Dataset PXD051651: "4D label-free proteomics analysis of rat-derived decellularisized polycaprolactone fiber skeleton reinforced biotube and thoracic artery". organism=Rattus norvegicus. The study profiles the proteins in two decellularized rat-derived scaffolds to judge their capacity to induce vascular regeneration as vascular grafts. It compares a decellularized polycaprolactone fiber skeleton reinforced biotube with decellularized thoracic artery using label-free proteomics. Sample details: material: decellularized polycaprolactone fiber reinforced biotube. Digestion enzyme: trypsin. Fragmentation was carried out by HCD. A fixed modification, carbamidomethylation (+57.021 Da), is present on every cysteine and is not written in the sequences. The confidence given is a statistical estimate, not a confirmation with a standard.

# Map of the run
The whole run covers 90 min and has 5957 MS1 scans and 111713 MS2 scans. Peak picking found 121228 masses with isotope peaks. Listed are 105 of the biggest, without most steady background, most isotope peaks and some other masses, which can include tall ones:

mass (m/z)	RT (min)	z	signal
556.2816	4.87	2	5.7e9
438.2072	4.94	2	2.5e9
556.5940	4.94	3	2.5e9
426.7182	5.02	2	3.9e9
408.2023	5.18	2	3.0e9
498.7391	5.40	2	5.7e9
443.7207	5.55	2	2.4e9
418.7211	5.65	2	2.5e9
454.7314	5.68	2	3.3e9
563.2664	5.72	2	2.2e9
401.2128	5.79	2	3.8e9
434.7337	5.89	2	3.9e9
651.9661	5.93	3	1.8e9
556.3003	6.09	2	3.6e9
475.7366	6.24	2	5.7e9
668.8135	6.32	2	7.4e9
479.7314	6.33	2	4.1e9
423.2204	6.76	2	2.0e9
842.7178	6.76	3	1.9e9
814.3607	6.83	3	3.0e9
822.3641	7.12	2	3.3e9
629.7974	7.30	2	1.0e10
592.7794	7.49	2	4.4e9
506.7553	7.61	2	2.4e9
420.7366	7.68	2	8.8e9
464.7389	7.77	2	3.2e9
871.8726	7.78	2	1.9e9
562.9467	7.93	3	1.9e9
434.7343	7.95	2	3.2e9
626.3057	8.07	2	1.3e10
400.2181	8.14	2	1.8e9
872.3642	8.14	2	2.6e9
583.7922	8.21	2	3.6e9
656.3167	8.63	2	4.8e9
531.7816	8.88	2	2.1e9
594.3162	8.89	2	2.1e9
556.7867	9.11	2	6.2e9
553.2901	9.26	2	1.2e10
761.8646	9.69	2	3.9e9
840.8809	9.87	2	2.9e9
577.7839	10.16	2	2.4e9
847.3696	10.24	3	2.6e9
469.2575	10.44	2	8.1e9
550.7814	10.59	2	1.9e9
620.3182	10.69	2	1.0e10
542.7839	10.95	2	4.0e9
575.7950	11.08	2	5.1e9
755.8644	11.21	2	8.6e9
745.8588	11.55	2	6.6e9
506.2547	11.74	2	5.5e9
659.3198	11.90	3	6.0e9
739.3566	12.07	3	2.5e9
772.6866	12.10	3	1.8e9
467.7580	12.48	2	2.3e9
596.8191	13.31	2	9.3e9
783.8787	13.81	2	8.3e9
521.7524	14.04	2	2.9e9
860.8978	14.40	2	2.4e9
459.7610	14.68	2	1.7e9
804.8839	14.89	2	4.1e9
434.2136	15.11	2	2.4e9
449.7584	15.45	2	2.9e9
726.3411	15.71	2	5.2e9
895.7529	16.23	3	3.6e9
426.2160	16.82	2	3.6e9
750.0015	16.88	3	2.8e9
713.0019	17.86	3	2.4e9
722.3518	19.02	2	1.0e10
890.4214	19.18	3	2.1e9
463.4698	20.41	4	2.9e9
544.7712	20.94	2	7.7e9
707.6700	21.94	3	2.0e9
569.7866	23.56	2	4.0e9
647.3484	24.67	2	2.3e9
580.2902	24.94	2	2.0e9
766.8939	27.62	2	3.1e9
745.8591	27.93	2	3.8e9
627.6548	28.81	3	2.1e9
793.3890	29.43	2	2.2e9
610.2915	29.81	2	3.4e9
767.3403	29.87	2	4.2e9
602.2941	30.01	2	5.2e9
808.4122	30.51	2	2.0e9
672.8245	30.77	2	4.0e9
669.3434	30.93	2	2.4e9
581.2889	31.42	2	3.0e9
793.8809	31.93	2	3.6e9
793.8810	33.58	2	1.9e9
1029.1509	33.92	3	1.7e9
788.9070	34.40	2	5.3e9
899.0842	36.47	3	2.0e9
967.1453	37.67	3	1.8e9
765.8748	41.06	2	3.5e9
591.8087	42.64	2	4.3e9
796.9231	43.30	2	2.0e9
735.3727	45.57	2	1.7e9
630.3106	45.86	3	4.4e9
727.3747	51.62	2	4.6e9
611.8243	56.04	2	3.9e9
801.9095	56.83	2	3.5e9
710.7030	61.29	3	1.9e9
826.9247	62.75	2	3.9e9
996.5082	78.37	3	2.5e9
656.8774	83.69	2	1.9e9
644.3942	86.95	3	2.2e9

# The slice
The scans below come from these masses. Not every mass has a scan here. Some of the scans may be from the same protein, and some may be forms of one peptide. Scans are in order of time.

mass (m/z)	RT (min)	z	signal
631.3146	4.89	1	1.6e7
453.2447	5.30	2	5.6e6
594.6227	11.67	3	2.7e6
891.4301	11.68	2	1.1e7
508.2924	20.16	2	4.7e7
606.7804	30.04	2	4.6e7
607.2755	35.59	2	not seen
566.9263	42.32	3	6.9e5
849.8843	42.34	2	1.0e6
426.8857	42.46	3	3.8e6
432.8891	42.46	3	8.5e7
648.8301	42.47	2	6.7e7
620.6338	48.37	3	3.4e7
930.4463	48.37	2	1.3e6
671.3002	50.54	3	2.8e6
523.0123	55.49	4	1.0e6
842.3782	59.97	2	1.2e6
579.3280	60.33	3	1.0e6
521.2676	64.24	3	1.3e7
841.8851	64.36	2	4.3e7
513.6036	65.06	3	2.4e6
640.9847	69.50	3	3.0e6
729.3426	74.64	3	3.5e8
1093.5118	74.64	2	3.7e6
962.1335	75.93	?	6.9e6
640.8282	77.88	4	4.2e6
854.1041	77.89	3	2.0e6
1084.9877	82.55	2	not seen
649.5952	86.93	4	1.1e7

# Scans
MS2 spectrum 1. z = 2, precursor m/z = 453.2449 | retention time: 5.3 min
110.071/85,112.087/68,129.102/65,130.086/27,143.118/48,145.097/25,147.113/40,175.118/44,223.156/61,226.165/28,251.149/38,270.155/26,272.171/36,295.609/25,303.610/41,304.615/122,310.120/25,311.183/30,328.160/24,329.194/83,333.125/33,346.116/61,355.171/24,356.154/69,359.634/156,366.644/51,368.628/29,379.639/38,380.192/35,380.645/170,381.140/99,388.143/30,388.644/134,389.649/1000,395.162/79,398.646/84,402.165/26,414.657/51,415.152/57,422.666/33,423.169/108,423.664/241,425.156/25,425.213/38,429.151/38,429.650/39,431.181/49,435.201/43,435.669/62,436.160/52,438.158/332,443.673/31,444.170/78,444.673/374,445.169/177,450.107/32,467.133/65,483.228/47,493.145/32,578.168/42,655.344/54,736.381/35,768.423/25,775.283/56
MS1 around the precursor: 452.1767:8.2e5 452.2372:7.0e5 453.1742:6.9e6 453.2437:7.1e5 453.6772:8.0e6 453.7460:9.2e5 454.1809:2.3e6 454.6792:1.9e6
Labelled peaks:
* 147.113 = y1+
* 655.344 = y5+
* 768.423 = y6+
* 251.149 = b2+
* 380.192 = b6++
* 129.102 = y1-H2O+
* 130.086 = y1-NH3+
* 223.156 = a2+
* 110.071 = imm(H)
Sequences that fit:
  HIHELEK	probable
Source protein: Myosin-4 (Myh4, Q29RW1)

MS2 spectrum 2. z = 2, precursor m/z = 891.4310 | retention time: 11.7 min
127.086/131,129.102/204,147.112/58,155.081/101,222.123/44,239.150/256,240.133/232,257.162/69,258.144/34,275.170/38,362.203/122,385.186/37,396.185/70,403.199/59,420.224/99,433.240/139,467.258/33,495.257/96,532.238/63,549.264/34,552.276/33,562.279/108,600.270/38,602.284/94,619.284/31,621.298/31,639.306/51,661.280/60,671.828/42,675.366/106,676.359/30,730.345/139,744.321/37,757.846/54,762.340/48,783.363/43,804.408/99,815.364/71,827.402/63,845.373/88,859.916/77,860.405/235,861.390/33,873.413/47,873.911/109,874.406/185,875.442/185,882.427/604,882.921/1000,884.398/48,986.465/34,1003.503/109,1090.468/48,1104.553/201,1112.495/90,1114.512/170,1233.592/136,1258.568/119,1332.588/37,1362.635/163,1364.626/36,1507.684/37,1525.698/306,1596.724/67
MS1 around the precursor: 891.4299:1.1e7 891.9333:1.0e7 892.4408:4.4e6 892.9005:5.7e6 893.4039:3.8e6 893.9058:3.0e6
Labelled peaks:
* 147.112 = y1+
* 275.170 = y2+
* 362.203 = y3+
* 433.240 = y4+
* 562.279 = y5+
* 675.366 = y6+
* 804.408 = y7+
* 875.442 = y8+
* 1003.503 = y9+
* 1104.553 = y10+
* 1233.592 = y11+
* 1362.635 = y12+
* 1525.698 = y13+
* 827.402 = y14++
* 257.162 = b2+
* 420.224 = b3+
* 549.264 = b4+
* 1507.684 = b13+
* 129.102 = y1-H2O+
* 258.144 = y2-NH3+
* 239.150 = b2-H2O+
* 240.133 = b2-NH3+
* 403.199 = b3-NH3+
* 532.238 = b4-NH3+
* 661.280 = b5-NH3+
* 1090.468 = b9-NH3+
* 602.284 = b10-NH3++
* 1332.588 = b11-NH3+
* 882.427 = prec-H2O++
* 882.921 = prec-NH3++
Sequences that fit:
  QKYEETQAELEASQK	secure
Source protein: Myosin-4 (Myh4, Q29RW1)

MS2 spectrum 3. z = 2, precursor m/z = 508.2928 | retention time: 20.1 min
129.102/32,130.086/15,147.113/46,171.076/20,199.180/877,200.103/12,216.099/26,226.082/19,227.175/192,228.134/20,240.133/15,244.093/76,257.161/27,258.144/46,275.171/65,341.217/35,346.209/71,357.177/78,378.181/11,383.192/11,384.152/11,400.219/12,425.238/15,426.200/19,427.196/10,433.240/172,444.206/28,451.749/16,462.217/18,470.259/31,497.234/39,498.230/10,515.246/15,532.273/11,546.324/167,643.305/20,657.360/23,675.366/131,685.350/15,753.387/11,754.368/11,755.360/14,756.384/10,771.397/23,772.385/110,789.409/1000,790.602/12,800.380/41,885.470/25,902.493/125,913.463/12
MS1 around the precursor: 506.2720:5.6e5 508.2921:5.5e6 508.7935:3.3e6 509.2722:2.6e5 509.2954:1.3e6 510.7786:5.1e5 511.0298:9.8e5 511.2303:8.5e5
Labelled peaks:
* 147.113 = y1+
* 275.171 = y2+
* 346.209 = y3+
* 433.240 = y4+
* 546.324 = y5+
* 675.366 = y6+
* 789.409 = y7+
* 902.493 = y8+
* 451.749 = y8++
* 227.175 = b2+
* 341.217 = b3+
* 470.259 = b4+
* 129.102 = y1-H2O+
* 130.086 = y1-NH3+
* 257.161 = y2-H2O+
* 258.144 = y2-NH3+
* 657.360 = y6-H2O+
* 771.397 = y7-H2O+
* 772.385 = y7-NH3+
* 885.470 = y8-NH3+
* 199.180 = a2+
* 200.103 = internal AQ
* 216.099 = internal NE-CO
* 226.082 = internal NE-H2O
* 228.134 = internal IN
* 244.093 = internal NE
* 357.177 = internal INE
* 400.219 = internal LSAQ
* 444.206 = internal NELS
Sequences that fit:
  LINELSAQK	secure
Source protein: Myosin-4 (Myh4, Q29RW1)

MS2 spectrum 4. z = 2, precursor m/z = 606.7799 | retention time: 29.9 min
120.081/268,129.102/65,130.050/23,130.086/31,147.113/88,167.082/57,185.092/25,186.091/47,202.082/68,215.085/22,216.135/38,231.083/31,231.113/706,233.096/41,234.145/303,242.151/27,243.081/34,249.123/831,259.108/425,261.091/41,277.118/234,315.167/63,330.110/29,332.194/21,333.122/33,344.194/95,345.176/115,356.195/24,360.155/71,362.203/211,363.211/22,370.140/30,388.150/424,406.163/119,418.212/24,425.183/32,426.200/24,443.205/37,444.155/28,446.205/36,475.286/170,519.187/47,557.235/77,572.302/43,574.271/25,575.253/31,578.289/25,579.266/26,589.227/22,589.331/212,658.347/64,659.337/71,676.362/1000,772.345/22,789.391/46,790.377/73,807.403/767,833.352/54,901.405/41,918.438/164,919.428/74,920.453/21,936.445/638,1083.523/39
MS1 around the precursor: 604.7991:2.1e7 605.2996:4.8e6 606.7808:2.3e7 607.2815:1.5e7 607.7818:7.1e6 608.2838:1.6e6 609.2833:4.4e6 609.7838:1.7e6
Labelled peaks:
* 147.113 = y1+
* 234.145 = y2+
* 362.203 = y3+
* 475.286 = y4+
* 589.331 = y5+
* 676.362 = y6+
* 807.403 = y7+
* 936.445 = y8+
* 1083.523 = y9+
* 277.118 = b2+
* 406.163 = b3+
* 129.102 = y1-H2O+
* 130.086 = y1-NH3+
* 216.135 = y2-H2O+
* 344.194 = y3-H2O+
* 345.176 = y3-NH3+
* 572.302 = y5-NH3+
* 658.347 = y6-H2O+
* 659.337 = y6-NH3+
* 789.391 = y7-H2O+
* 790.377 = y7-NH3+
* 918.438 = y8-H2O+
* 259.108 = b2-H2O+
* 388.150 = b3-H2O+
* 519.187 = b4-H2O+
* 833.352 = b7-H2O+
* 249.123 = a2+
* 202.082 = internal SN
* 233.096 = internal EM-CO
* 242.151 = internal LQ
* 243.081 = internal EM-H2O
* 261.091 = internal EM
* 315.167 = internal SNL
* 333.122 = internal MSN
* 356.195 = internal NLQ
* 446.205 = internal MSNL
* 120.081 = imm(F)
Sequences that fit:
  EFEMSNLQSK	secure
Source protein: Myosin-4 (Myh4, Q29RW1)

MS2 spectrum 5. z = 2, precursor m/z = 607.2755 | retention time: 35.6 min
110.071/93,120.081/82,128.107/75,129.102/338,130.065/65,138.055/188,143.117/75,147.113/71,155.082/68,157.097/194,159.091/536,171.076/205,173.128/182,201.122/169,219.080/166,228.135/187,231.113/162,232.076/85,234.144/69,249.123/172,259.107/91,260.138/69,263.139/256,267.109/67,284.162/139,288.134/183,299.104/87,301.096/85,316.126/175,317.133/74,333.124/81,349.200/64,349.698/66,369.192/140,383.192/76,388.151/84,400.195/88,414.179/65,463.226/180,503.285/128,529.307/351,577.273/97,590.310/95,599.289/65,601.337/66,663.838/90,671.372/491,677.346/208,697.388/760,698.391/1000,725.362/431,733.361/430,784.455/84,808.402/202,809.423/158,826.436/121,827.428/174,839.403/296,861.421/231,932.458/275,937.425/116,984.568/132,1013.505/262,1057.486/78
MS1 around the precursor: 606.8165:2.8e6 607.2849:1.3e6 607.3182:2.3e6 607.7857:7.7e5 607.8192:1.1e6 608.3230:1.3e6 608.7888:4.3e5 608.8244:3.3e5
Against scan 4, this peptide measures about 0.99 Da heavier. The peaks in common include that scan's y1+ and y2+. Shifted by that mass: scan 4's y5+ to 590.310, y6+ to 677.346, y8+ to 937.425.
Labelled peaks:
* 147.113 = y1+
* 234.144 = y2+
* 590.310 = y5+
* 677.346 = y6+
* 937.425 = y8+
* 129.102 = y1-H2O+
* 259.107 = b2-H2O+
* 388.151 = b3-H2O+
* 249.123 = a2+
* 120.081 = imm(F)
Sequences that fit:
  EFEMSN[+0.9840]LQSK	favoured
  EFEMSNLQ[+0.9840]SK	outside chance
Too few site-determining ions to place the modification firmly.
Source protein: Myosin-4 (Myh4, Q29RW1)

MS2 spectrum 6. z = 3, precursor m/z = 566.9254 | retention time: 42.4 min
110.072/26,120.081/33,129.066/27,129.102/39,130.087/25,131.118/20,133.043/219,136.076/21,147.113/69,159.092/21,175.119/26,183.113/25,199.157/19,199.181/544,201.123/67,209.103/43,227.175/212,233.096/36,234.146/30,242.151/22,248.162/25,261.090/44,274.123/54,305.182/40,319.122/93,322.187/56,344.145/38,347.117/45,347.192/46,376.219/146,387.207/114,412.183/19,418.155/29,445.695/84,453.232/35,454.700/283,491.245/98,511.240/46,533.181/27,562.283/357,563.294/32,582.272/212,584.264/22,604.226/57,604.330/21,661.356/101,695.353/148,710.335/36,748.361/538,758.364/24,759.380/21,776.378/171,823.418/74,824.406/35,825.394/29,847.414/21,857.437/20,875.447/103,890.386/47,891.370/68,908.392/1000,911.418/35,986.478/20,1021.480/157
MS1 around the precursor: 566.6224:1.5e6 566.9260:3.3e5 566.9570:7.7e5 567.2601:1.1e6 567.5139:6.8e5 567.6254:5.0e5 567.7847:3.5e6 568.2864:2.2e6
Labelled peaks:
* 147.113 = y1+
* 234.146 = y2+
* 563.294 = y5+
* 710.335 = y6+
* 911.418 = y8+
* 261.090 = b2+
* 604.226 = b5+
* 129.102 = y1-H2O+
* 130.087 = y1-NH3+
* 847.414 = y8-CH4SO+
* 233.096 = a2+
Sequences that fit:
  MEIDDLASNM[+15.9949]ETVSK	probable
Source protein: Myosin-4 (Myh4, Q29RW1)
Another precursor seems to contribute: LLCWADAGTK, 2+, precursor 567.79. Ions: b2+ 227.175, y2+ 248.162, y3+ 305.182, y4+ 376.219, b3+ 387.207, y5+ 491.245, y6+ 562.283, y7+ 748.361, y8+ 908.392, y9+ 1021.480

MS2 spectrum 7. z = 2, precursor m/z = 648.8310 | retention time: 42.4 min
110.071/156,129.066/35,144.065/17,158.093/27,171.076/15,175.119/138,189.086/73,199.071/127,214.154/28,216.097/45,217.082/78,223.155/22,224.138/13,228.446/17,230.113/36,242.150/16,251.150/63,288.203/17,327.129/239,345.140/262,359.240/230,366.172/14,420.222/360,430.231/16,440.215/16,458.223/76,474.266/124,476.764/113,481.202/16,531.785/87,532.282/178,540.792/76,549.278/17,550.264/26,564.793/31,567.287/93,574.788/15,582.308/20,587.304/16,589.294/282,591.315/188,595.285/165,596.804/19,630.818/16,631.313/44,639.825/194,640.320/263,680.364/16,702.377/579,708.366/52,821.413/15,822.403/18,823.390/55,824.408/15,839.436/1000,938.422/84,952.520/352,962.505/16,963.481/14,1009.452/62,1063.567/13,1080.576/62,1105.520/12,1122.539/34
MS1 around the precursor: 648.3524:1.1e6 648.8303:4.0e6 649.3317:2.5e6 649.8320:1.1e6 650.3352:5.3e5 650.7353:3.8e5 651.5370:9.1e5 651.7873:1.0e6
Labelled peaks:
* 175.119 = y1+
* 288.203 = y2+
* 359.240 = y3+
* 474.266 = y4+
* 589.294 = y5+
* 702.377 = y6+
* 839.436 = y7+
* 420.222 = y7++
* 952.520 = y8+
* 476.764 = y8++
* 1080.576 = y9+
* 540.792 = y9++
* 591.315 = y10++
* 217.082 = b2+
* 345.140 = b3+
* 458.223 = b4+
* 595.285 = b5+
* 708.366 = b6+
* 823.390 = b7+
* 938.422 = b8+
* 1009.452 = b9+
* 1122.539 = b10+
* 158.093 = y1-NH3+
* 822.403 = y7-NH3+
* 531.785 = y9-H2O++
* 532.282 = y9-NH3++
* 582.308 = y10-H2O++
* 199.071 = b2-H2O+
* 327.129 = b3-H2O+
* 440.215 = b4-H2O+
* 1105.520 = b10-NH3+
* 189.086 = a2+
* 430.231 = a4+
* 567.287 = a5+
* 639.825 = prec-H2O++
* 640.320 = prec-NH3++
* 214.154 = internal QL-CO
* 223.155 = internal LH-CO
* 230.113 = internal TQ
* 242.150 = internal QL
* 251.150 = internal LH
* 481.202 = internal HLDD
* 110.071 = imm(H)
Sequences that fit:
  DTQLHLDDALR	secure
Source protein: Myosin-4 (Myh4, Q29RW1) (or a close relative)

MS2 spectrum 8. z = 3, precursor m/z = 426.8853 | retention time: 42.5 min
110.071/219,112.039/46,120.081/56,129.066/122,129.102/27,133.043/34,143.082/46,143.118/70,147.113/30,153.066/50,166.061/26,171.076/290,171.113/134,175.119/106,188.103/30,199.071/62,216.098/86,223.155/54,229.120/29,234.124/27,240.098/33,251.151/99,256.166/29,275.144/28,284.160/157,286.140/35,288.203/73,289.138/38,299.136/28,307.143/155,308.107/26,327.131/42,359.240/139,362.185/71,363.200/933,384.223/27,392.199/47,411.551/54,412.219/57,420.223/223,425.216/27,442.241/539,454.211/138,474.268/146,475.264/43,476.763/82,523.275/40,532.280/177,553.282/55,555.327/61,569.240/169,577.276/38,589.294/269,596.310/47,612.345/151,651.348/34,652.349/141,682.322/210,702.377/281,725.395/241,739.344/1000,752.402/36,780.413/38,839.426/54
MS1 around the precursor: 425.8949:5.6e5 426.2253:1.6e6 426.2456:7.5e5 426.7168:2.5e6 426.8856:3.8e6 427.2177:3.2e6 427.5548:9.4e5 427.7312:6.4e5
Against scan 7, the neutral mass is about 18.01 Da lighter. Shared peaks include that scan's y2+, y3+, y4+, y5+, y6+, y7+, y7++ and y8++. Shifted by that mass: scan 7's b2+ to 199.071, b3+ to 327.131, b5+ to 577.276.
Labelled peaks:
* 175.119 = y1+
* 288.203 = y2+
* 359.240 = y3+
* 474.268 = y4+
* 589.294 = y5+
* 702.377 = y6+
* 839.426 = y7+
* 420.223 = y7++
* 476.763 = y8++
* 199.071 = b2+
* 327.131 = b3+
* 577.276 = b5+
* 289.138 = b5++
* 229.120 = y4-NH3++
* 286.140 = y5-H2O++
* 532.280 = y9-NH3++
* 171.076 = a2+
* 299.136 = a3+
* 110.071 = imm(H)
Sequences that fit:
  DT[-18.0106]QLHLDDALR	uncertain
  D[-18.0106]TQLHLDDALR	outside chance
Too few site-determining ions to place the modification firmly.
Source protein: Myosin-4 (Myh4, Q29RW1) (or a close relative)

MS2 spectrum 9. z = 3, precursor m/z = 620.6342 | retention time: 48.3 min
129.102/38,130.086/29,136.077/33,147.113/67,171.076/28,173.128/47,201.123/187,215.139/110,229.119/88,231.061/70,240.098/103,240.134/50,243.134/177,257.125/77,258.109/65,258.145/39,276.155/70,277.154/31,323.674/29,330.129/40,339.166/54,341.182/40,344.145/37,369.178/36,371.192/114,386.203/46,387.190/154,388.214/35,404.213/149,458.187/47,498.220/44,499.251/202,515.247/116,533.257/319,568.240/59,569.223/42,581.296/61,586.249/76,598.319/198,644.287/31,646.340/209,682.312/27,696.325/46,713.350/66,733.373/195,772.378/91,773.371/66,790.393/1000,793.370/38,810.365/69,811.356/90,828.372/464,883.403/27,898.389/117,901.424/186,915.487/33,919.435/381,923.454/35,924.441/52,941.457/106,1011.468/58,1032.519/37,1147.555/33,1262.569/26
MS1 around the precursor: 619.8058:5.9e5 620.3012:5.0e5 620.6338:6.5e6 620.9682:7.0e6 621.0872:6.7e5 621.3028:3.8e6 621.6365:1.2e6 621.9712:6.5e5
Labelled peaks:
* 147.113 = y1+
* 276.155 = y2+
* 404.213 = y3+
* 533.257 = y4+
* 646.340 = y5+
* 323.674 = y5++
* 733.373 = y6+
* 790.393 = y7+
* 919.435 = y8+
* 1032.519 = y9+
* 1147.555 = y10+
* 1262.569 = y11+
* 243.134 = b2+
* 371.192 = b3+
* 499.251 = b4+
* 598.319 = b5+
* 713.350 = b6+
* 828.372 = b7+
* 941.457 = b8+
* 129.102 = y1-H2O+
* 130.086 = y1-NH3+
* 258.145 = y2-H2O+
* 386.203 = y3-H2O+
* 387.190 = y3-NH3+
* 515.247 = y4-H2O+
* 772.378 = y7-H2O+
* 773.371 = y7-NH3+
* 901.424 = y8-H2O+
* 581.296 = b5-NH3+
* 696.325 = b6-NH3+
* 810.365 = b7-H2O+
* 923.454 = b8-H2O+
* 215.139 = a2+
* 173.128 = internal SL-CO
* 201.123 = internal SL
* 229.119 = internal DL
* 231.061 = internal DD
* 240.098 = internal EQ-H2O
* 257.125 = internal QQ
* 258.109 = internal EQ
* 330.129 = internal VDD
* 344.145 = internal DDL
* 458.187 = internal QVDD
Sequences that fit:
  LEQQVDDLEGSLEQEK	secure
Source protein: Myosin-4 (Myh4, Q29RW1) (or a close relative)

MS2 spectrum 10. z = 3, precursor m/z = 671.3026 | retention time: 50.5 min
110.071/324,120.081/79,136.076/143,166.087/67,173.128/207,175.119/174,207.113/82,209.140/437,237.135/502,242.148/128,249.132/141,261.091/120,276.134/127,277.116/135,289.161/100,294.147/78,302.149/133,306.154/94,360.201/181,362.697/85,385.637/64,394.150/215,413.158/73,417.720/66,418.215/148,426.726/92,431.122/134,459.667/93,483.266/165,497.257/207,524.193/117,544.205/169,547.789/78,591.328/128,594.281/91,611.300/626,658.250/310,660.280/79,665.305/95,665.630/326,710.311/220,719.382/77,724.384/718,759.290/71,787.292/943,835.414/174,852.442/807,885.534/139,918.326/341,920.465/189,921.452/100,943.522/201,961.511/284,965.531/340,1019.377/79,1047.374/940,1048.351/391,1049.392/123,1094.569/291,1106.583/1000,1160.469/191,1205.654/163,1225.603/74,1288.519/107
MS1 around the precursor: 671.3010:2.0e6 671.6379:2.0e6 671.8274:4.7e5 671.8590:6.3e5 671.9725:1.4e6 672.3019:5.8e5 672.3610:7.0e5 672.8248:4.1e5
Labelled peaks:
* 175.119 = y1+
* 289.161 = y2+
* 360.201 = y3+
* 497.257 = y4+
* 249.132 = y4++
* 611.300 = y5+
* 306.154 = y5++
* 724.384 = y6+
* 362.697 = y6++
* 852.442 = y7+
* 426.726 = y7++
* 965.531 = y8+
* 483.266 = y8++
* 1094.569 = y9+
* 547.789 = y9++
* 1225.603 = y10+
* 431.122 = b4+
* 544.205 = b5+
* 658.250 = b6+
* 787.292 = b7+
* 918.326 = b8+
* 1047.374 = b9+
* 1288.519 = b11+
* 835.414 = y7-NH3+
* 418.215 = y7-NH3++
* 1019.377 = a9+
* 665.305 = prec-H2O+++
* 665.630 = prec-NH3+++
* 242.148 = internal IQ
* 261.091 = internal EM
* 110.071 = imm(H)
Sequences that fit:
  M[+15.9949]EGD[-18.0106]LNEMEIQLNHANR	uncertain
  M[+15.9949]E[-18.0106]GDLNEMEIQLNHANR	uncertain
Too few site-determining ions to place the modification firmly.
Source protein: Myosin-4 (Myh4, Q29RW1)

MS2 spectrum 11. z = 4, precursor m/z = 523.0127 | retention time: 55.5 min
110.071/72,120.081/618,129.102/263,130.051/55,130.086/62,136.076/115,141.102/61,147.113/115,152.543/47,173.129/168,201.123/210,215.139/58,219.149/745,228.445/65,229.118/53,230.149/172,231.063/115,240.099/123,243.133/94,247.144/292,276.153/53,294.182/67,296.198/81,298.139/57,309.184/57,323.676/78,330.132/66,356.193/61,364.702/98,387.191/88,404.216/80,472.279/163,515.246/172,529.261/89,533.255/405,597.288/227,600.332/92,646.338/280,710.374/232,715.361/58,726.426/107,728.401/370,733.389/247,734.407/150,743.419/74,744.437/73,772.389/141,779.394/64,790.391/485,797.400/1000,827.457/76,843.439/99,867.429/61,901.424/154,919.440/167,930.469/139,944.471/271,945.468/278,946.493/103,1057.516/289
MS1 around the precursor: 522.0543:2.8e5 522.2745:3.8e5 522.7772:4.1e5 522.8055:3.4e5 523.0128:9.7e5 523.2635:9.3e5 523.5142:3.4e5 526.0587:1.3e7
Relative to scan 9, the neutral mass is about 229.14 Da heavier. The peaks in common include that scan's y1+, y2+, y3+, y4+, y5+, y5++, y7+ and y8+. Moved by the same mass: scan 9's b2+ to 472.279 (b4+ here), b3+ to 600.332 (b5+ here), b4+ to 728.401 (b6+ here), b5+ to 827.457 (b7+ here), b7+ to 1057.516 (b9+ here).
Labelled peaks:
* 147.113 = y1+
* 276.153 = y2+
* 404.216 = y3+
* 533.255 = y4+
* 646.338 = y5+
* 323.676 = y5++
* 790.391 = y7+
* 919.440 = y8+
* 230.149 = b2+
* 472.279 = b4+
* 600.332 = b5+
* 728.401 = b6+
* 364.702 = b6++
* 827.457 = b7+
* 1057.516 = b9+
* 529.261 = b9++
* 129.102 = y1-H2O+
* 130.086 = y1-NH3+
* 387.191 = y3-NH3+
* 515.246 = y4-H2O+
* 715.361 = y6-H2O+
* 772.389 = y7-H2O+
* 901.424 = y8-H2O+
* 710.374 = b6-H2O+
* 356.193 = b6-NH3++
* 330.132 = internal VDD
Sequences that fit:
  TKLEQQVDDLEGSLEQEK	secure
Source protein: Myosin-4 (Myh4, Q29RW1)

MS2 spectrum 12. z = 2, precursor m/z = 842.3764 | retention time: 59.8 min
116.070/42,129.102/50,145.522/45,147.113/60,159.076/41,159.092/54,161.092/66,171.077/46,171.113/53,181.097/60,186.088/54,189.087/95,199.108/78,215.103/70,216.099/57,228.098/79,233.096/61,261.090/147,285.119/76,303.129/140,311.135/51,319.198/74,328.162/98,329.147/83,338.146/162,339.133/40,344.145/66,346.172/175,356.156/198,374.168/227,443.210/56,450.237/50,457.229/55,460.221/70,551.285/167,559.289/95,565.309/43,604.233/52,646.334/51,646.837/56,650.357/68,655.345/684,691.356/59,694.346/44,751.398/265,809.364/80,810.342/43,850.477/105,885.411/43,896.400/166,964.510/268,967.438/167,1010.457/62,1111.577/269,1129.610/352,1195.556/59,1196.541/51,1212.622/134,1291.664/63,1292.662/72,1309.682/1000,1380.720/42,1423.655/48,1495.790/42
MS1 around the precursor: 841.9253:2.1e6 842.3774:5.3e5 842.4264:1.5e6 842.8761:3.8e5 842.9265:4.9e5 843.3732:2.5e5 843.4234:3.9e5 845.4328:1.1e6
Against scan 6, this peptide measures about 15.02 Da lighter. Recurring here: that scan's b2+, b5+ and y1+. Moved by the same mass: that scan's y8+ to 896.400.
Labelled peaks:
* 147.113 = y1+
* 694.346 = y6+
* 809.364 = y7+
* 896.400 = y8+
* 967.438 = y9+
* 1195.556 = y11+
* 1423.655 = y13+
* 261.090 = b2+
* 374.168 = b3+
* 604.233 = b5+
* 129.102 = y1-H2O+
* 233.096 = a2+
Sequences that fit:
  MEIDDLASN[+0.9840]METVSK	probable
Source protein: Myosin-4 (Myh4, Q29RW1)

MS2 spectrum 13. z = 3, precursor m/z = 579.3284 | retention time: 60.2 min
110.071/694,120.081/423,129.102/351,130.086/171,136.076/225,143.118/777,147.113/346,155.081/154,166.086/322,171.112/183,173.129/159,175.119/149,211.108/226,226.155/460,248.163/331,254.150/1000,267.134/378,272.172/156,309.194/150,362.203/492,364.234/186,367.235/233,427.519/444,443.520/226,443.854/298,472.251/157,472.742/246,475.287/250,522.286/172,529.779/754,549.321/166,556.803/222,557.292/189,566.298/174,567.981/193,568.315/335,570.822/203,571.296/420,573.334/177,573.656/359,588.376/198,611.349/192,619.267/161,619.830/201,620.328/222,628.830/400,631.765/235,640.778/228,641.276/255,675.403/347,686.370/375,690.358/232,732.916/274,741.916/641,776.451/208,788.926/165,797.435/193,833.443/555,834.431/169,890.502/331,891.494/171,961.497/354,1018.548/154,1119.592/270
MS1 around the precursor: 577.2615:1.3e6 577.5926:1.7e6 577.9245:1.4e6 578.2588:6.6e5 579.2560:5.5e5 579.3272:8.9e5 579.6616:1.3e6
Labelled peaks:
* 147.113 = y1+
* 248.163 = y2+
* 362.203 = y3+
* 475.287 = y4+
* 588.376 = y5+
* 675.403 = y6+
* 776.451 = y7+
* 890.502 = y8+
* 1018.548 = y9+
* 1119.592 = y10+
* 628.830 = y11++
* 741.916 = y13++
* 254.150 = b2+
* 367.235 = b3+
* 309.194 = b5++
* 129.102 = y1-H2O+
* 130.086 = y1-NH3+
* 619.830 = y11-H2O++
* 620.328 = y11-NH3++
* 732.916 = y13-H2O++
* 797.435 = y14-NH3++
* 472.251 = b8-NH3++
* 522.286 = b9-H2O++
* 566.298 = b10-NH3++
* 226.155 = a2+
* 573.334 = prec-H2O+++
* 573.656 = prec-NH3+++
* 364.234 = internal LLH
* 110.071 = imm(H)
Sequences that fit:
  [+26.0157]-VQLLHTQNTSLINTK	probable
Source protein: Myosin-4 (Myh4, Q29RW1)

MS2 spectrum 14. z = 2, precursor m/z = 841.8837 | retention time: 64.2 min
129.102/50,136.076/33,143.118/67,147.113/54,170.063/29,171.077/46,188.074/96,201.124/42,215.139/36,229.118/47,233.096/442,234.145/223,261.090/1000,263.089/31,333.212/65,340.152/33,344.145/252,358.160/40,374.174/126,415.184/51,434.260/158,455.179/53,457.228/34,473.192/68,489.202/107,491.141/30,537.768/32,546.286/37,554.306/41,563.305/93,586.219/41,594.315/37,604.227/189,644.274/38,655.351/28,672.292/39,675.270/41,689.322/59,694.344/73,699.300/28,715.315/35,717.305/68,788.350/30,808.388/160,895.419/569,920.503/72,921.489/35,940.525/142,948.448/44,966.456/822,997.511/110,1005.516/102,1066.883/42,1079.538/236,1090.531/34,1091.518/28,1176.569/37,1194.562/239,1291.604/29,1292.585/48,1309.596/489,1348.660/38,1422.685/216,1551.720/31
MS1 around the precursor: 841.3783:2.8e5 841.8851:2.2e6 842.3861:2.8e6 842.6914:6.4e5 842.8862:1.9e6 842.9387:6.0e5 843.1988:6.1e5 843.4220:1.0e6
Relative to scan 12, the neutral mass is about 0.99 Da lighter. Shared peaks include that scan's b2+, b3+, b5+, y1+ and y6+. Moved by the same mass: that scan's y7+ to 808.388, y8+ to 895.419, y9+ to 966.456, y11+ to 1194.562, y13+ to 1422.685.
Labelled peaks:
* 147.113 = y1+
* 234.145 = y2+
* 333.212 = y3+
* 434.260 = y4+
* 563.305 = y5+
* 694.344 = y6+
* 808.388 = y7+
* 895.419 = y8+
* 966.456 = y9+
* 1079.538 = y10+
* 1194.562 = y11+
* 1309.596 = y12+
* 1422.685 = y13+
* 1551.720 = y14+
* 261.090 = b2+
* 374.174 = b3+
* 489.202 = b4+
* 604.227 = b5+
* 717.305 = b6+
* 788.350 = b7+
* 129.102 = y1-H2O+
* 948.448 = y9-H2O+
* 586.219 = b5-H2O+
* 699.300 = b6-H2O+
* 233.096 = a2+
* 689.322 = a6+
* 201.124 = internal TV
* 229.118 = internal ID
* 340.152 = internal EID-H2O
* 344.145 = internal IDD
* 358.160 = internal EID
* 415.184 = internal DDLA
* 457.228 = internal IDDL
Sequences that fit:
  MEIDDLASNMETVSK	secure
Source protein: Myosin-4 (Myh4, Q29RW1)

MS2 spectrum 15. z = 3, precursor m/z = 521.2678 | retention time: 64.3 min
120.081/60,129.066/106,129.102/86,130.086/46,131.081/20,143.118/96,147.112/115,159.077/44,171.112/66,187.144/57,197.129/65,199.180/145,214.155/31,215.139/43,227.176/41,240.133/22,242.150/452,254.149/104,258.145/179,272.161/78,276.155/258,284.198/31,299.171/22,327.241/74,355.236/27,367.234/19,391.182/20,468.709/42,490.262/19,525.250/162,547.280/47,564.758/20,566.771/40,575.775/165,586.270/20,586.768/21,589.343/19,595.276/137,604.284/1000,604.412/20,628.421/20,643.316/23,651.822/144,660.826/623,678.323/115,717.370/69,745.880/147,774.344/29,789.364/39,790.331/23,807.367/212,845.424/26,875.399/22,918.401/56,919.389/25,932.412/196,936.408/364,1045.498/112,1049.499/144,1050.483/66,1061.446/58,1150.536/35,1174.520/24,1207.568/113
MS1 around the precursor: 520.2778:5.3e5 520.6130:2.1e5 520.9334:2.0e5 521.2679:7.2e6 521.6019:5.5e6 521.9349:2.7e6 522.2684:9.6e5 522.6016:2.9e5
Labelled peaks:
* 147.112 = y1+
* 276.155 = y2+
* 391.182 = y3+
* 547.280 = y4+
* 678.323 = y5+
* 807.367 = y6+
* 936.408 = y7+
* 468.709 = y7++
* 1049.499 = y8+
* 525.250 = y8++
* 1150.536 = y9+
* 575.775 = y9++
* 1207.568 = y10+
* 604.284 = y10++
* 660.826 = y11++
* 717.370 = y12++
* 745.880 = y13++
* 129.066 = b2+
* 242.150 = b3+
* 355.236 = b4+
* 129.102 = y1-H2O+
* 130.086 = y1-NH3+
* 258.145 = y2-H2O+
* 918.401 = y7-H2O+
* 919.389 = y7-NH3+
* 566.771 = y9-H2O++
* 595.276 = y10-H2O++
* 651.822 = y11-H2O++
* 214.155 = a3+
* 327.241 = a4+
* 131.081 = internal GT-CO
* 143.118 = internal GL-CO
* 159.077 = internal GT
* 171.112 = internal GL
* 187.144 = internal TL-CO
* 197.129 = internal TL-H2O
* 199.180 = internal LL-CO
* 215.139 = internal TL
* 227.176 = internal LL
* 254.149 = internal LGT-H2O
* 272.161 = internal LGT
* 284.198 = internal GLL
Sequences that fit:
  AGLLGTLEEMRDEK	secure
Source protein: Myosin-4 (Myh4, Q29RW1)

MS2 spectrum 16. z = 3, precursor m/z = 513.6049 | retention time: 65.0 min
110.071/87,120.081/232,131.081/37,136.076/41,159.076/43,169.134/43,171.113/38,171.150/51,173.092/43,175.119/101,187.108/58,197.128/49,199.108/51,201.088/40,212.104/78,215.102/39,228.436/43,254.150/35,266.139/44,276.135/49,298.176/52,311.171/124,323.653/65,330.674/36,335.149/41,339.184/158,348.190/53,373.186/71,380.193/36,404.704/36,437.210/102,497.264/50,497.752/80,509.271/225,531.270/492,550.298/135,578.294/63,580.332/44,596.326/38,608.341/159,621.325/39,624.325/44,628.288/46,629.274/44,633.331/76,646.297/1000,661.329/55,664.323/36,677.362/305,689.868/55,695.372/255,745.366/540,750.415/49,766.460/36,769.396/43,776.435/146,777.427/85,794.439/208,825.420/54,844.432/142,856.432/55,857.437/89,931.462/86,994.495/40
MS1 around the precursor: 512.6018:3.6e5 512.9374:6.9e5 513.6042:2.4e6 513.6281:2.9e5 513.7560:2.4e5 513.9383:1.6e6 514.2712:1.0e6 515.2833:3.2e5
Labelled peaks:
* 175.119 = y1+
* 335.149 = y2+
* 531.270 = y4+
* 266.139 = y4++
* 646.297 = y5+
* 323.653 = y5++
* 745.366 = y6+
* 373.186 = y6++
* 844.432 = y7+
* 931.462 = y8+
* 197.128 = b2+
* 298.176 = b3+
* 509.271 = b5+
* 608.341 = b6+
* 695.372 = b7+
* 794.439 = b8+
* 628.288 = y5-H2O+
* 629.274 = y5-NH3+
* 677.362 = b7-H2O+
* 776.435 = b8-H2O+
* 169.134 = a2+
* 171.113 = internal PT-CO
* 187.108 = internal VS
* 199.108 = internal PT
* 212.104 = internal PN
* 215.102 = internal VD
* 311.171 = internal PNV
Sequences that fit:
  VPTPNVSVVDLT[-18.0106]CR	probable
Source protein: Glyceraldehyde-3-phosphate dehydrogenase (Gapdh, P04797) (or a close relative)

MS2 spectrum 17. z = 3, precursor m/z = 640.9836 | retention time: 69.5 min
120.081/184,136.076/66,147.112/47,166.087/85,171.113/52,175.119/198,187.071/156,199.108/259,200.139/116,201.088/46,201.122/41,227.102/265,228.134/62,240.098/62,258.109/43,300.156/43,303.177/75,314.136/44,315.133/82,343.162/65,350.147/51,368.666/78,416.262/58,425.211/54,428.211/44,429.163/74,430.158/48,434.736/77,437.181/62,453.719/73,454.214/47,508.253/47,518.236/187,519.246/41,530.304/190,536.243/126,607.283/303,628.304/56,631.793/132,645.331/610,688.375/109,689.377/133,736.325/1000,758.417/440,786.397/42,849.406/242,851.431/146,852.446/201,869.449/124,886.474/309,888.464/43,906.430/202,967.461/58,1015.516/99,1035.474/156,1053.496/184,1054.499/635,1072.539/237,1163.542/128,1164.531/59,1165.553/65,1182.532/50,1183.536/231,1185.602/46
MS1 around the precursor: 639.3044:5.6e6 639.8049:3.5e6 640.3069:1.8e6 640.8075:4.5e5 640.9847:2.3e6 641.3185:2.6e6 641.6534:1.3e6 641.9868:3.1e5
Labelled peaks:
* 175.119 = y1+
* 303.177 = y2+
* 416.262 = y3+
* 530.304 = y4+
* 645.331 = y5+
* 758.417 = y6+
* 886.474 = y7+
* 1015.516 = y8+
* 1072.539 = y9+
* 786.397 = y14++
* 350.147 = b3+
* 437.181 = b4+
* 536.243 = b5+
* 607.283 = b6+
* 736.325 = b7+
* 368.666 = b7++
* 849.406 = b8+
* 425.211 = b8++
* 906.430 = b9+
* 453.719 = b9++
* 1035.474 = b10+
* 518.236 = b10++
* 1163.542 = b11+
* 628.304 = y5-NH3+
* 869.449 = y7-NH3+
* 434.736 = y7-H2O++
* 508.253 = a5+
* 171.113 = internal VA
* 187.071 = internal AD
* 200.139 = internal NL-CO
* 201.088 = internal AE
* 228.134 = internal NL
* 240.098 = internal EQ-H2O
* 258.109 = internal EQ
* 300.156 = internal VAE
* 343.162 = internal IDN
* 428.211 = internal LGEQ
Sequences that fit:
  [+26.0157]-HADSVAELGEQIDNLQR	uncertain
Source protein: Myosin-4 (Myh4, Q29RW1) (or a close relative), if the peptide is right

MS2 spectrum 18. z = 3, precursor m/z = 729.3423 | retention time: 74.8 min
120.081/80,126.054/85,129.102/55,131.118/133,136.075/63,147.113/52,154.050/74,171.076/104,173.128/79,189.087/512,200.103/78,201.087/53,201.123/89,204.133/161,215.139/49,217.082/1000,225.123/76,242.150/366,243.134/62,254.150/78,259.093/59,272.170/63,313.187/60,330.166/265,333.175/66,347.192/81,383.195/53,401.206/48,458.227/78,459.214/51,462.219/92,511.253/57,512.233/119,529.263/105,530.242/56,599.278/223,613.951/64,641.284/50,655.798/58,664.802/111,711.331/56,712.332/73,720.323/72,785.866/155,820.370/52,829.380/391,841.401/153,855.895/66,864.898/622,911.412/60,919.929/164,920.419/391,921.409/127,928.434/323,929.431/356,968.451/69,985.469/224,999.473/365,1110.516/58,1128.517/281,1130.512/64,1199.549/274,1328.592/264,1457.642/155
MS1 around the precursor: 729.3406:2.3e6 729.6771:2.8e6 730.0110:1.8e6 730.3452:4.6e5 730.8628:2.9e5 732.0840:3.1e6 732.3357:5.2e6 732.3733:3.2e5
Labelled peaks:
* 147.113 = y1+
* 204.133 = y2+
* 333.175 = y3+
* 462.219 = y4+
* 599.278 = y5+
* 841.401 = y7+
* 928.434 = y8+
* 999.473 = y9+
* 1128.517 = y10+
* 1199.549 = y11+
* 1328.592 = y12+
* 664.802 = y12++
* 1457.642 = y13+
* 785.866 = y14++
* 829.380 = y15++
* 864.898 = y16++
* 985.469 = y18++
* 217.082 = b2+
* 330.166 = b3+
* 458.227 = b4+
* 529.263 = b5+
* 129.102 = y1-H2O+
* 911.412 = y8-NH3+
* 1110.516 = y10-H2O+
* 655.798 = y12-H2O++
* 720.323 = y13-H2O++
* 820.370 = y15-H2O++
* 855.895 = y16-H2O++
* 919.929 = y17-H2O++
* 920.419 = y17-NH3++
* 511.253 = b5-H2O+
* 512.233 = b5-NH3+
* 189.087 = a2+
* 173.128 = internal SL-CO
* 200.103 = internal QA
* 201.087 = internal EA
* 201.123 = internal SL
* 215.139 = internal EL-CO
* 225.123 = internal EL-H2O
* 242.150 = internal LQ
* 243.134 = internal EL
* 259.093 = internal EE
* 313.187 = internal LQA
* 401.206 = internal ASLE
* 929.431 = y8+ iso1
Sequences that fit:
  SELQASLEEAEASLEHEEGK	secure
Source protein: Myosin-4 (Myh4, Q29RW1)

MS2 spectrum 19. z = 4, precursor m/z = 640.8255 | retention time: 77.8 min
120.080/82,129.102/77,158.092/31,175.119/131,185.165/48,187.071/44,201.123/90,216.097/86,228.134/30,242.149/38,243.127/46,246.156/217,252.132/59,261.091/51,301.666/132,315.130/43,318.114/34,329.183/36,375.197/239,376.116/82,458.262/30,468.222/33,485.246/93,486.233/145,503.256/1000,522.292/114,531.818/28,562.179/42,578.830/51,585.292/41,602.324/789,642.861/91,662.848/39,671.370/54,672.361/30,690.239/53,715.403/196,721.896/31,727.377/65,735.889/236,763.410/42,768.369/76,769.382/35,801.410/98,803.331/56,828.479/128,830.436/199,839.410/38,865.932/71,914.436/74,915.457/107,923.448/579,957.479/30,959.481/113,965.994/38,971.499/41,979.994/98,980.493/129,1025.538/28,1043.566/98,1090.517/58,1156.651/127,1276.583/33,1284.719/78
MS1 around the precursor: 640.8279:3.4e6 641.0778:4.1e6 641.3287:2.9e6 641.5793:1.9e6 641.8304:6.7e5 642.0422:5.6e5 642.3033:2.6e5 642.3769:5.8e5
Labelled peaks:
* 175.119 = y1+
* 246.156 = y2+
* 375.197 = y3+
* 503.256 = y4+
* 252.132 = y4++
* 602.324 = y5+
* 301.666 = y5++
* 830.436 = y7+
* 959.481 = y8+
* 1090.517 = y9+
* 1276.583 = y11+
* 129.102 = b2++
* 715.403 = b6+
* 828.479 = b7+
* 458.262 = b8++
* 1043.566 = b9+
* 522.292 = b9++
* 1156.651 = b10+
* 578.830 = b10++
* 1284.719 = b11+
* 642.861 = b11++
* 671.370 = b12++
* 735.889 = b13++
* 801.410 = b14++
* 865.932 = b15++
* 923.448 = b16++
* 979.994 = b17++
* 158.092 = y1-NH3+
* 485.246 = y4-H2O+
* 486.233 = y4-NH3+
* 243.127 = y4-H2O++
* 585.292 = y5-NH3+
* 662.848 = b12-NH3++
* 727.377 = b13-NH3++
* 914.436 = b16-H2O++
* 187.071 = internal GE
* 201.123 = internal IS
* 216.097 = internal SQ
* 228.134 = internal VQ
* 242.149 = internal QI
* 261.091 = internal EM
* 315.130 = internal QGE
* 318.114 = internal GEM
* 329.183 = internal ISQ
* 376.116 = internal MED
* 980.493 = b17++ iso1
Sequences that fit:
  KKLETDISQIQGEMEDIVQEAR	secure
Source protein: Myosin-4 (Myh4, Q29RW1)

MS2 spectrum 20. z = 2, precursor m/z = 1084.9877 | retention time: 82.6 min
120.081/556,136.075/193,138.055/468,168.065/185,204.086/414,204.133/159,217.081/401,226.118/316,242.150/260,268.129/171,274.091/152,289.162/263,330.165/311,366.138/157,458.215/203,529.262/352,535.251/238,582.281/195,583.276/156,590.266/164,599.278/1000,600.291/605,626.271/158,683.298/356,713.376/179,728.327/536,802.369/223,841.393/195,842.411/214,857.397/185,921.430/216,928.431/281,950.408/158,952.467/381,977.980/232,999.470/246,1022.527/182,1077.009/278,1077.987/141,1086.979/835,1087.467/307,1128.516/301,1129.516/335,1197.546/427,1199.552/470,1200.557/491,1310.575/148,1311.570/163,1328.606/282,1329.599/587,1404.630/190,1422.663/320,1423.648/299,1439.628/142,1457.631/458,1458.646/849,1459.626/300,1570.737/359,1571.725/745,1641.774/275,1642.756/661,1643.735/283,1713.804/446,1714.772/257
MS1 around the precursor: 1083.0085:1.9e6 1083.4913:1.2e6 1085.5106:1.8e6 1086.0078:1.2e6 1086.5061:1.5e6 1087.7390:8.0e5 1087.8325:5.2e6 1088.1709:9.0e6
Labelled peaks: no ion series assigned
Sequences that fit: no reliable match

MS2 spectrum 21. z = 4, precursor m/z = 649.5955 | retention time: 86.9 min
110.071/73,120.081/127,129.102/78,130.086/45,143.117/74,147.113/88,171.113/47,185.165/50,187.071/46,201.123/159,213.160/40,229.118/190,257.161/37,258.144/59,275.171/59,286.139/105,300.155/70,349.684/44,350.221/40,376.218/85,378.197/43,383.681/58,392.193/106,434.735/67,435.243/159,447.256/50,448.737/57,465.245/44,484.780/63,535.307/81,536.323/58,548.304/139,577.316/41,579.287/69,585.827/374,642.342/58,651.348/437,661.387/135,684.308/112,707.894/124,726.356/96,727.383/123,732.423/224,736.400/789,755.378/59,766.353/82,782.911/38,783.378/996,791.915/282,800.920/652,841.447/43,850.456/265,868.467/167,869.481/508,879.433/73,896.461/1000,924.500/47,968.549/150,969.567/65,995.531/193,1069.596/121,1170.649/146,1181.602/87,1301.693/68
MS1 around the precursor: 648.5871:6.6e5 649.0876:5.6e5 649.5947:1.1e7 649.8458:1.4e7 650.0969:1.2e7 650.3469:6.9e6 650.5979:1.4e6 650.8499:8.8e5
Labelled peaks:
* 147.113 = y1+
* 275.171 = y2+
* 376.218 = y3+
* 447.256 = y4+
* 548.304 = y5+
* 661.387 = y6+
* 732.423 = y7+
* 869.481 = y8+
* 435.243 = y8++
* 968.549 = y9+
* 484.780 = y9++
* 1069.596 = y10+
* 535.307 = y10++
* 1170.649 = y11+
* 585.827 = y11++
* 1301.693 = y12+
* 651.348 = y12++
* 707.894 = y13++
* 736.400 = y14++
* 800.920 = y15++
* 850.456 = y16++
* 213.160 = b2+
* 350.221 = b3+
* 465.245 = b4+
* 579.287 = b5+
* 726.356 = b6+
* 783.378 = b7+
* 392.193 = b7++
* 896.461 = b8+
* 448.737 = b8++
* 995.531 = b9+
* 1181.602 = b11+
* 129.102 = y1-H2O+
* 130.086 = y1-NH3+
* 257.161 = y2-H2O+
* 258.144 = y2-NH3+
* 577.316 = y11-NH3++
* 642.342 = y12-H2O++
* 791.915 = y15-H2O++
* 841.447 = y16-H2O++
* 766.353 = b7-NH3+
* 383.681 = b7-NH3++
* 879.433 = b8-NH3+
* 755.378 = b14-NH3++
* 185.165 = a2+
* 868.467 = a8+
* 143.117 = internal GI-CO
* 171.113 = internal GI
* 187.071 = internal EG
* 201.123 = internal TV
* 229.118 = internal VE
* 286.139 = internal VEG
* 300.155 = internal EGL
* 110.071 = imm(H)
* 120.081 = imm(F)
Sequences that fit:
  VIHDNFGIVEGLMTTVHAITATQK	secure
Source protein: Glyceraldehyde-3-phosphate dehydrogenase (Gapdh, P04797)

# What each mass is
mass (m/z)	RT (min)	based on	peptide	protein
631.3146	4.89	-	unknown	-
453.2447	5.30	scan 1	HIHELEK	Myh4
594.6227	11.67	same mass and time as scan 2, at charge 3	QKYEETQAELEASQK	Myh4
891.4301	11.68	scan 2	QKYEETQAELEASQK	Myh4
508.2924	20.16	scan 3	LINELSAQK	Myh4
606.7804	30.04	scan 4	EFEMSNLQSK	Myh4
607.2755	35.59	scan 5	EFEMSN[+0.9840]LQSK (site uncertain)	Myh4
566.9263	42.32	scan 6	MEIDDLASNM[+15.9949]ETVSK	Myh4
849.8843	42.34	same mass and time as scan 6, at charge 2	MEIDDLASNM[+15.9949]ETVSK	Myh4
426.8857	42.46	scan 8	DT[-18.0106]QLHLDDALR (site uncertain)	Myh4 (or a close relative)
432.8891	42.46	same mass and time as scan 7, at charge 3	DTQLHLDDALR	Myh4 (or a close relative)
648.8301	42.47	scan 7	DTQLHLDDALR	Myh4 (or a close relative)
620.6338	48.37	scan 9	LEQQVDDLEGSLEQEK	Myh4 (or a close relative)
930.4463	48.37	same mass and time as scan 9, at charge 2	LEQQVDDLEGSLEQEK	Myh4 (or a close relative)
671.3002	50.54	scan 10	M[+15.9949]EGD[-18.0106]LNEMEIQLNHANR (site uncertain)	Myh4
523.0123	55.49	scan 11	TKLEQQVDDLEGSLEQEK	Myh4
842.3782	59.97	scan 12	MEIDDLASN[+0.9840]METVSK	Myh4
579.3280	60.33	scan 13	[+26.0157]-VQLLHTQNTSLINTK	Myh4
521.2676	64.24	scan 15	AGLLGTLEEMRDEK	Myh4
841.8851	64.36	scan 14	MEIDDLASNMETVSK	Myh4
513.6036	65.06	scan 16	VPTPNVSVVDLT[-18.0106]CR	Gapdh (or a close relative)
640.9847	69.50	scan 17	[+26.0157]-HADSVAELGEQIDNLQR (uncertain)	Myh4 (or a close relative), if the peptide is right
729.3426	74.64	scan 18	SELQASLEEAEASLEHEEGK	Myh4
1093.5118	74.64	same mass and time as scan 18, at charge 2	SELQASLEEAEASLEHEEGK	Myh4
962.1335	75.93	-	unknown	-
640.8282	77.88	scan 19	KKLETDISQIQGEMEDIVQEAR	Myh4
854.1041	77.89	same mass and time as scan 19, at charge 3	KKLETDISQIQGEMEDIVQEAR	Myh4
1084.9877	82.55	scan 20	unknown	-
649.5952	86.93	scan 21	VIHDNFGIVEGLMTTVHAITATQK	Gapdh

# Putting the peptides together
- Scans 1, 2, 3, 4, 5, 6, 7, 8, 9, 10, 11, 12, 13, 14, 15, 18 and 19: 13 peptides of Myosin-4 (Myh4, Q29RW1). These scans cover residues 771-784, 1029-1046, 1088-1097, 1230-1244, 1273-1281, 1462-1476, 1526-1532, 1542-1561, 1622-1638, 1656-1666 and 1717-1753 of its 1939 residues. 2 of the peptides could also come from a close relative. Scan 17 may belong here too.
- Scans 16 and 21: 2 peptides of Glyceraldehyde-3-phosphate dehydrogenase (Gapdh, P04797). These scans cover residues 161-184 and 233-246 of its 333 residues. 1 of the peptides could also come from a close relative.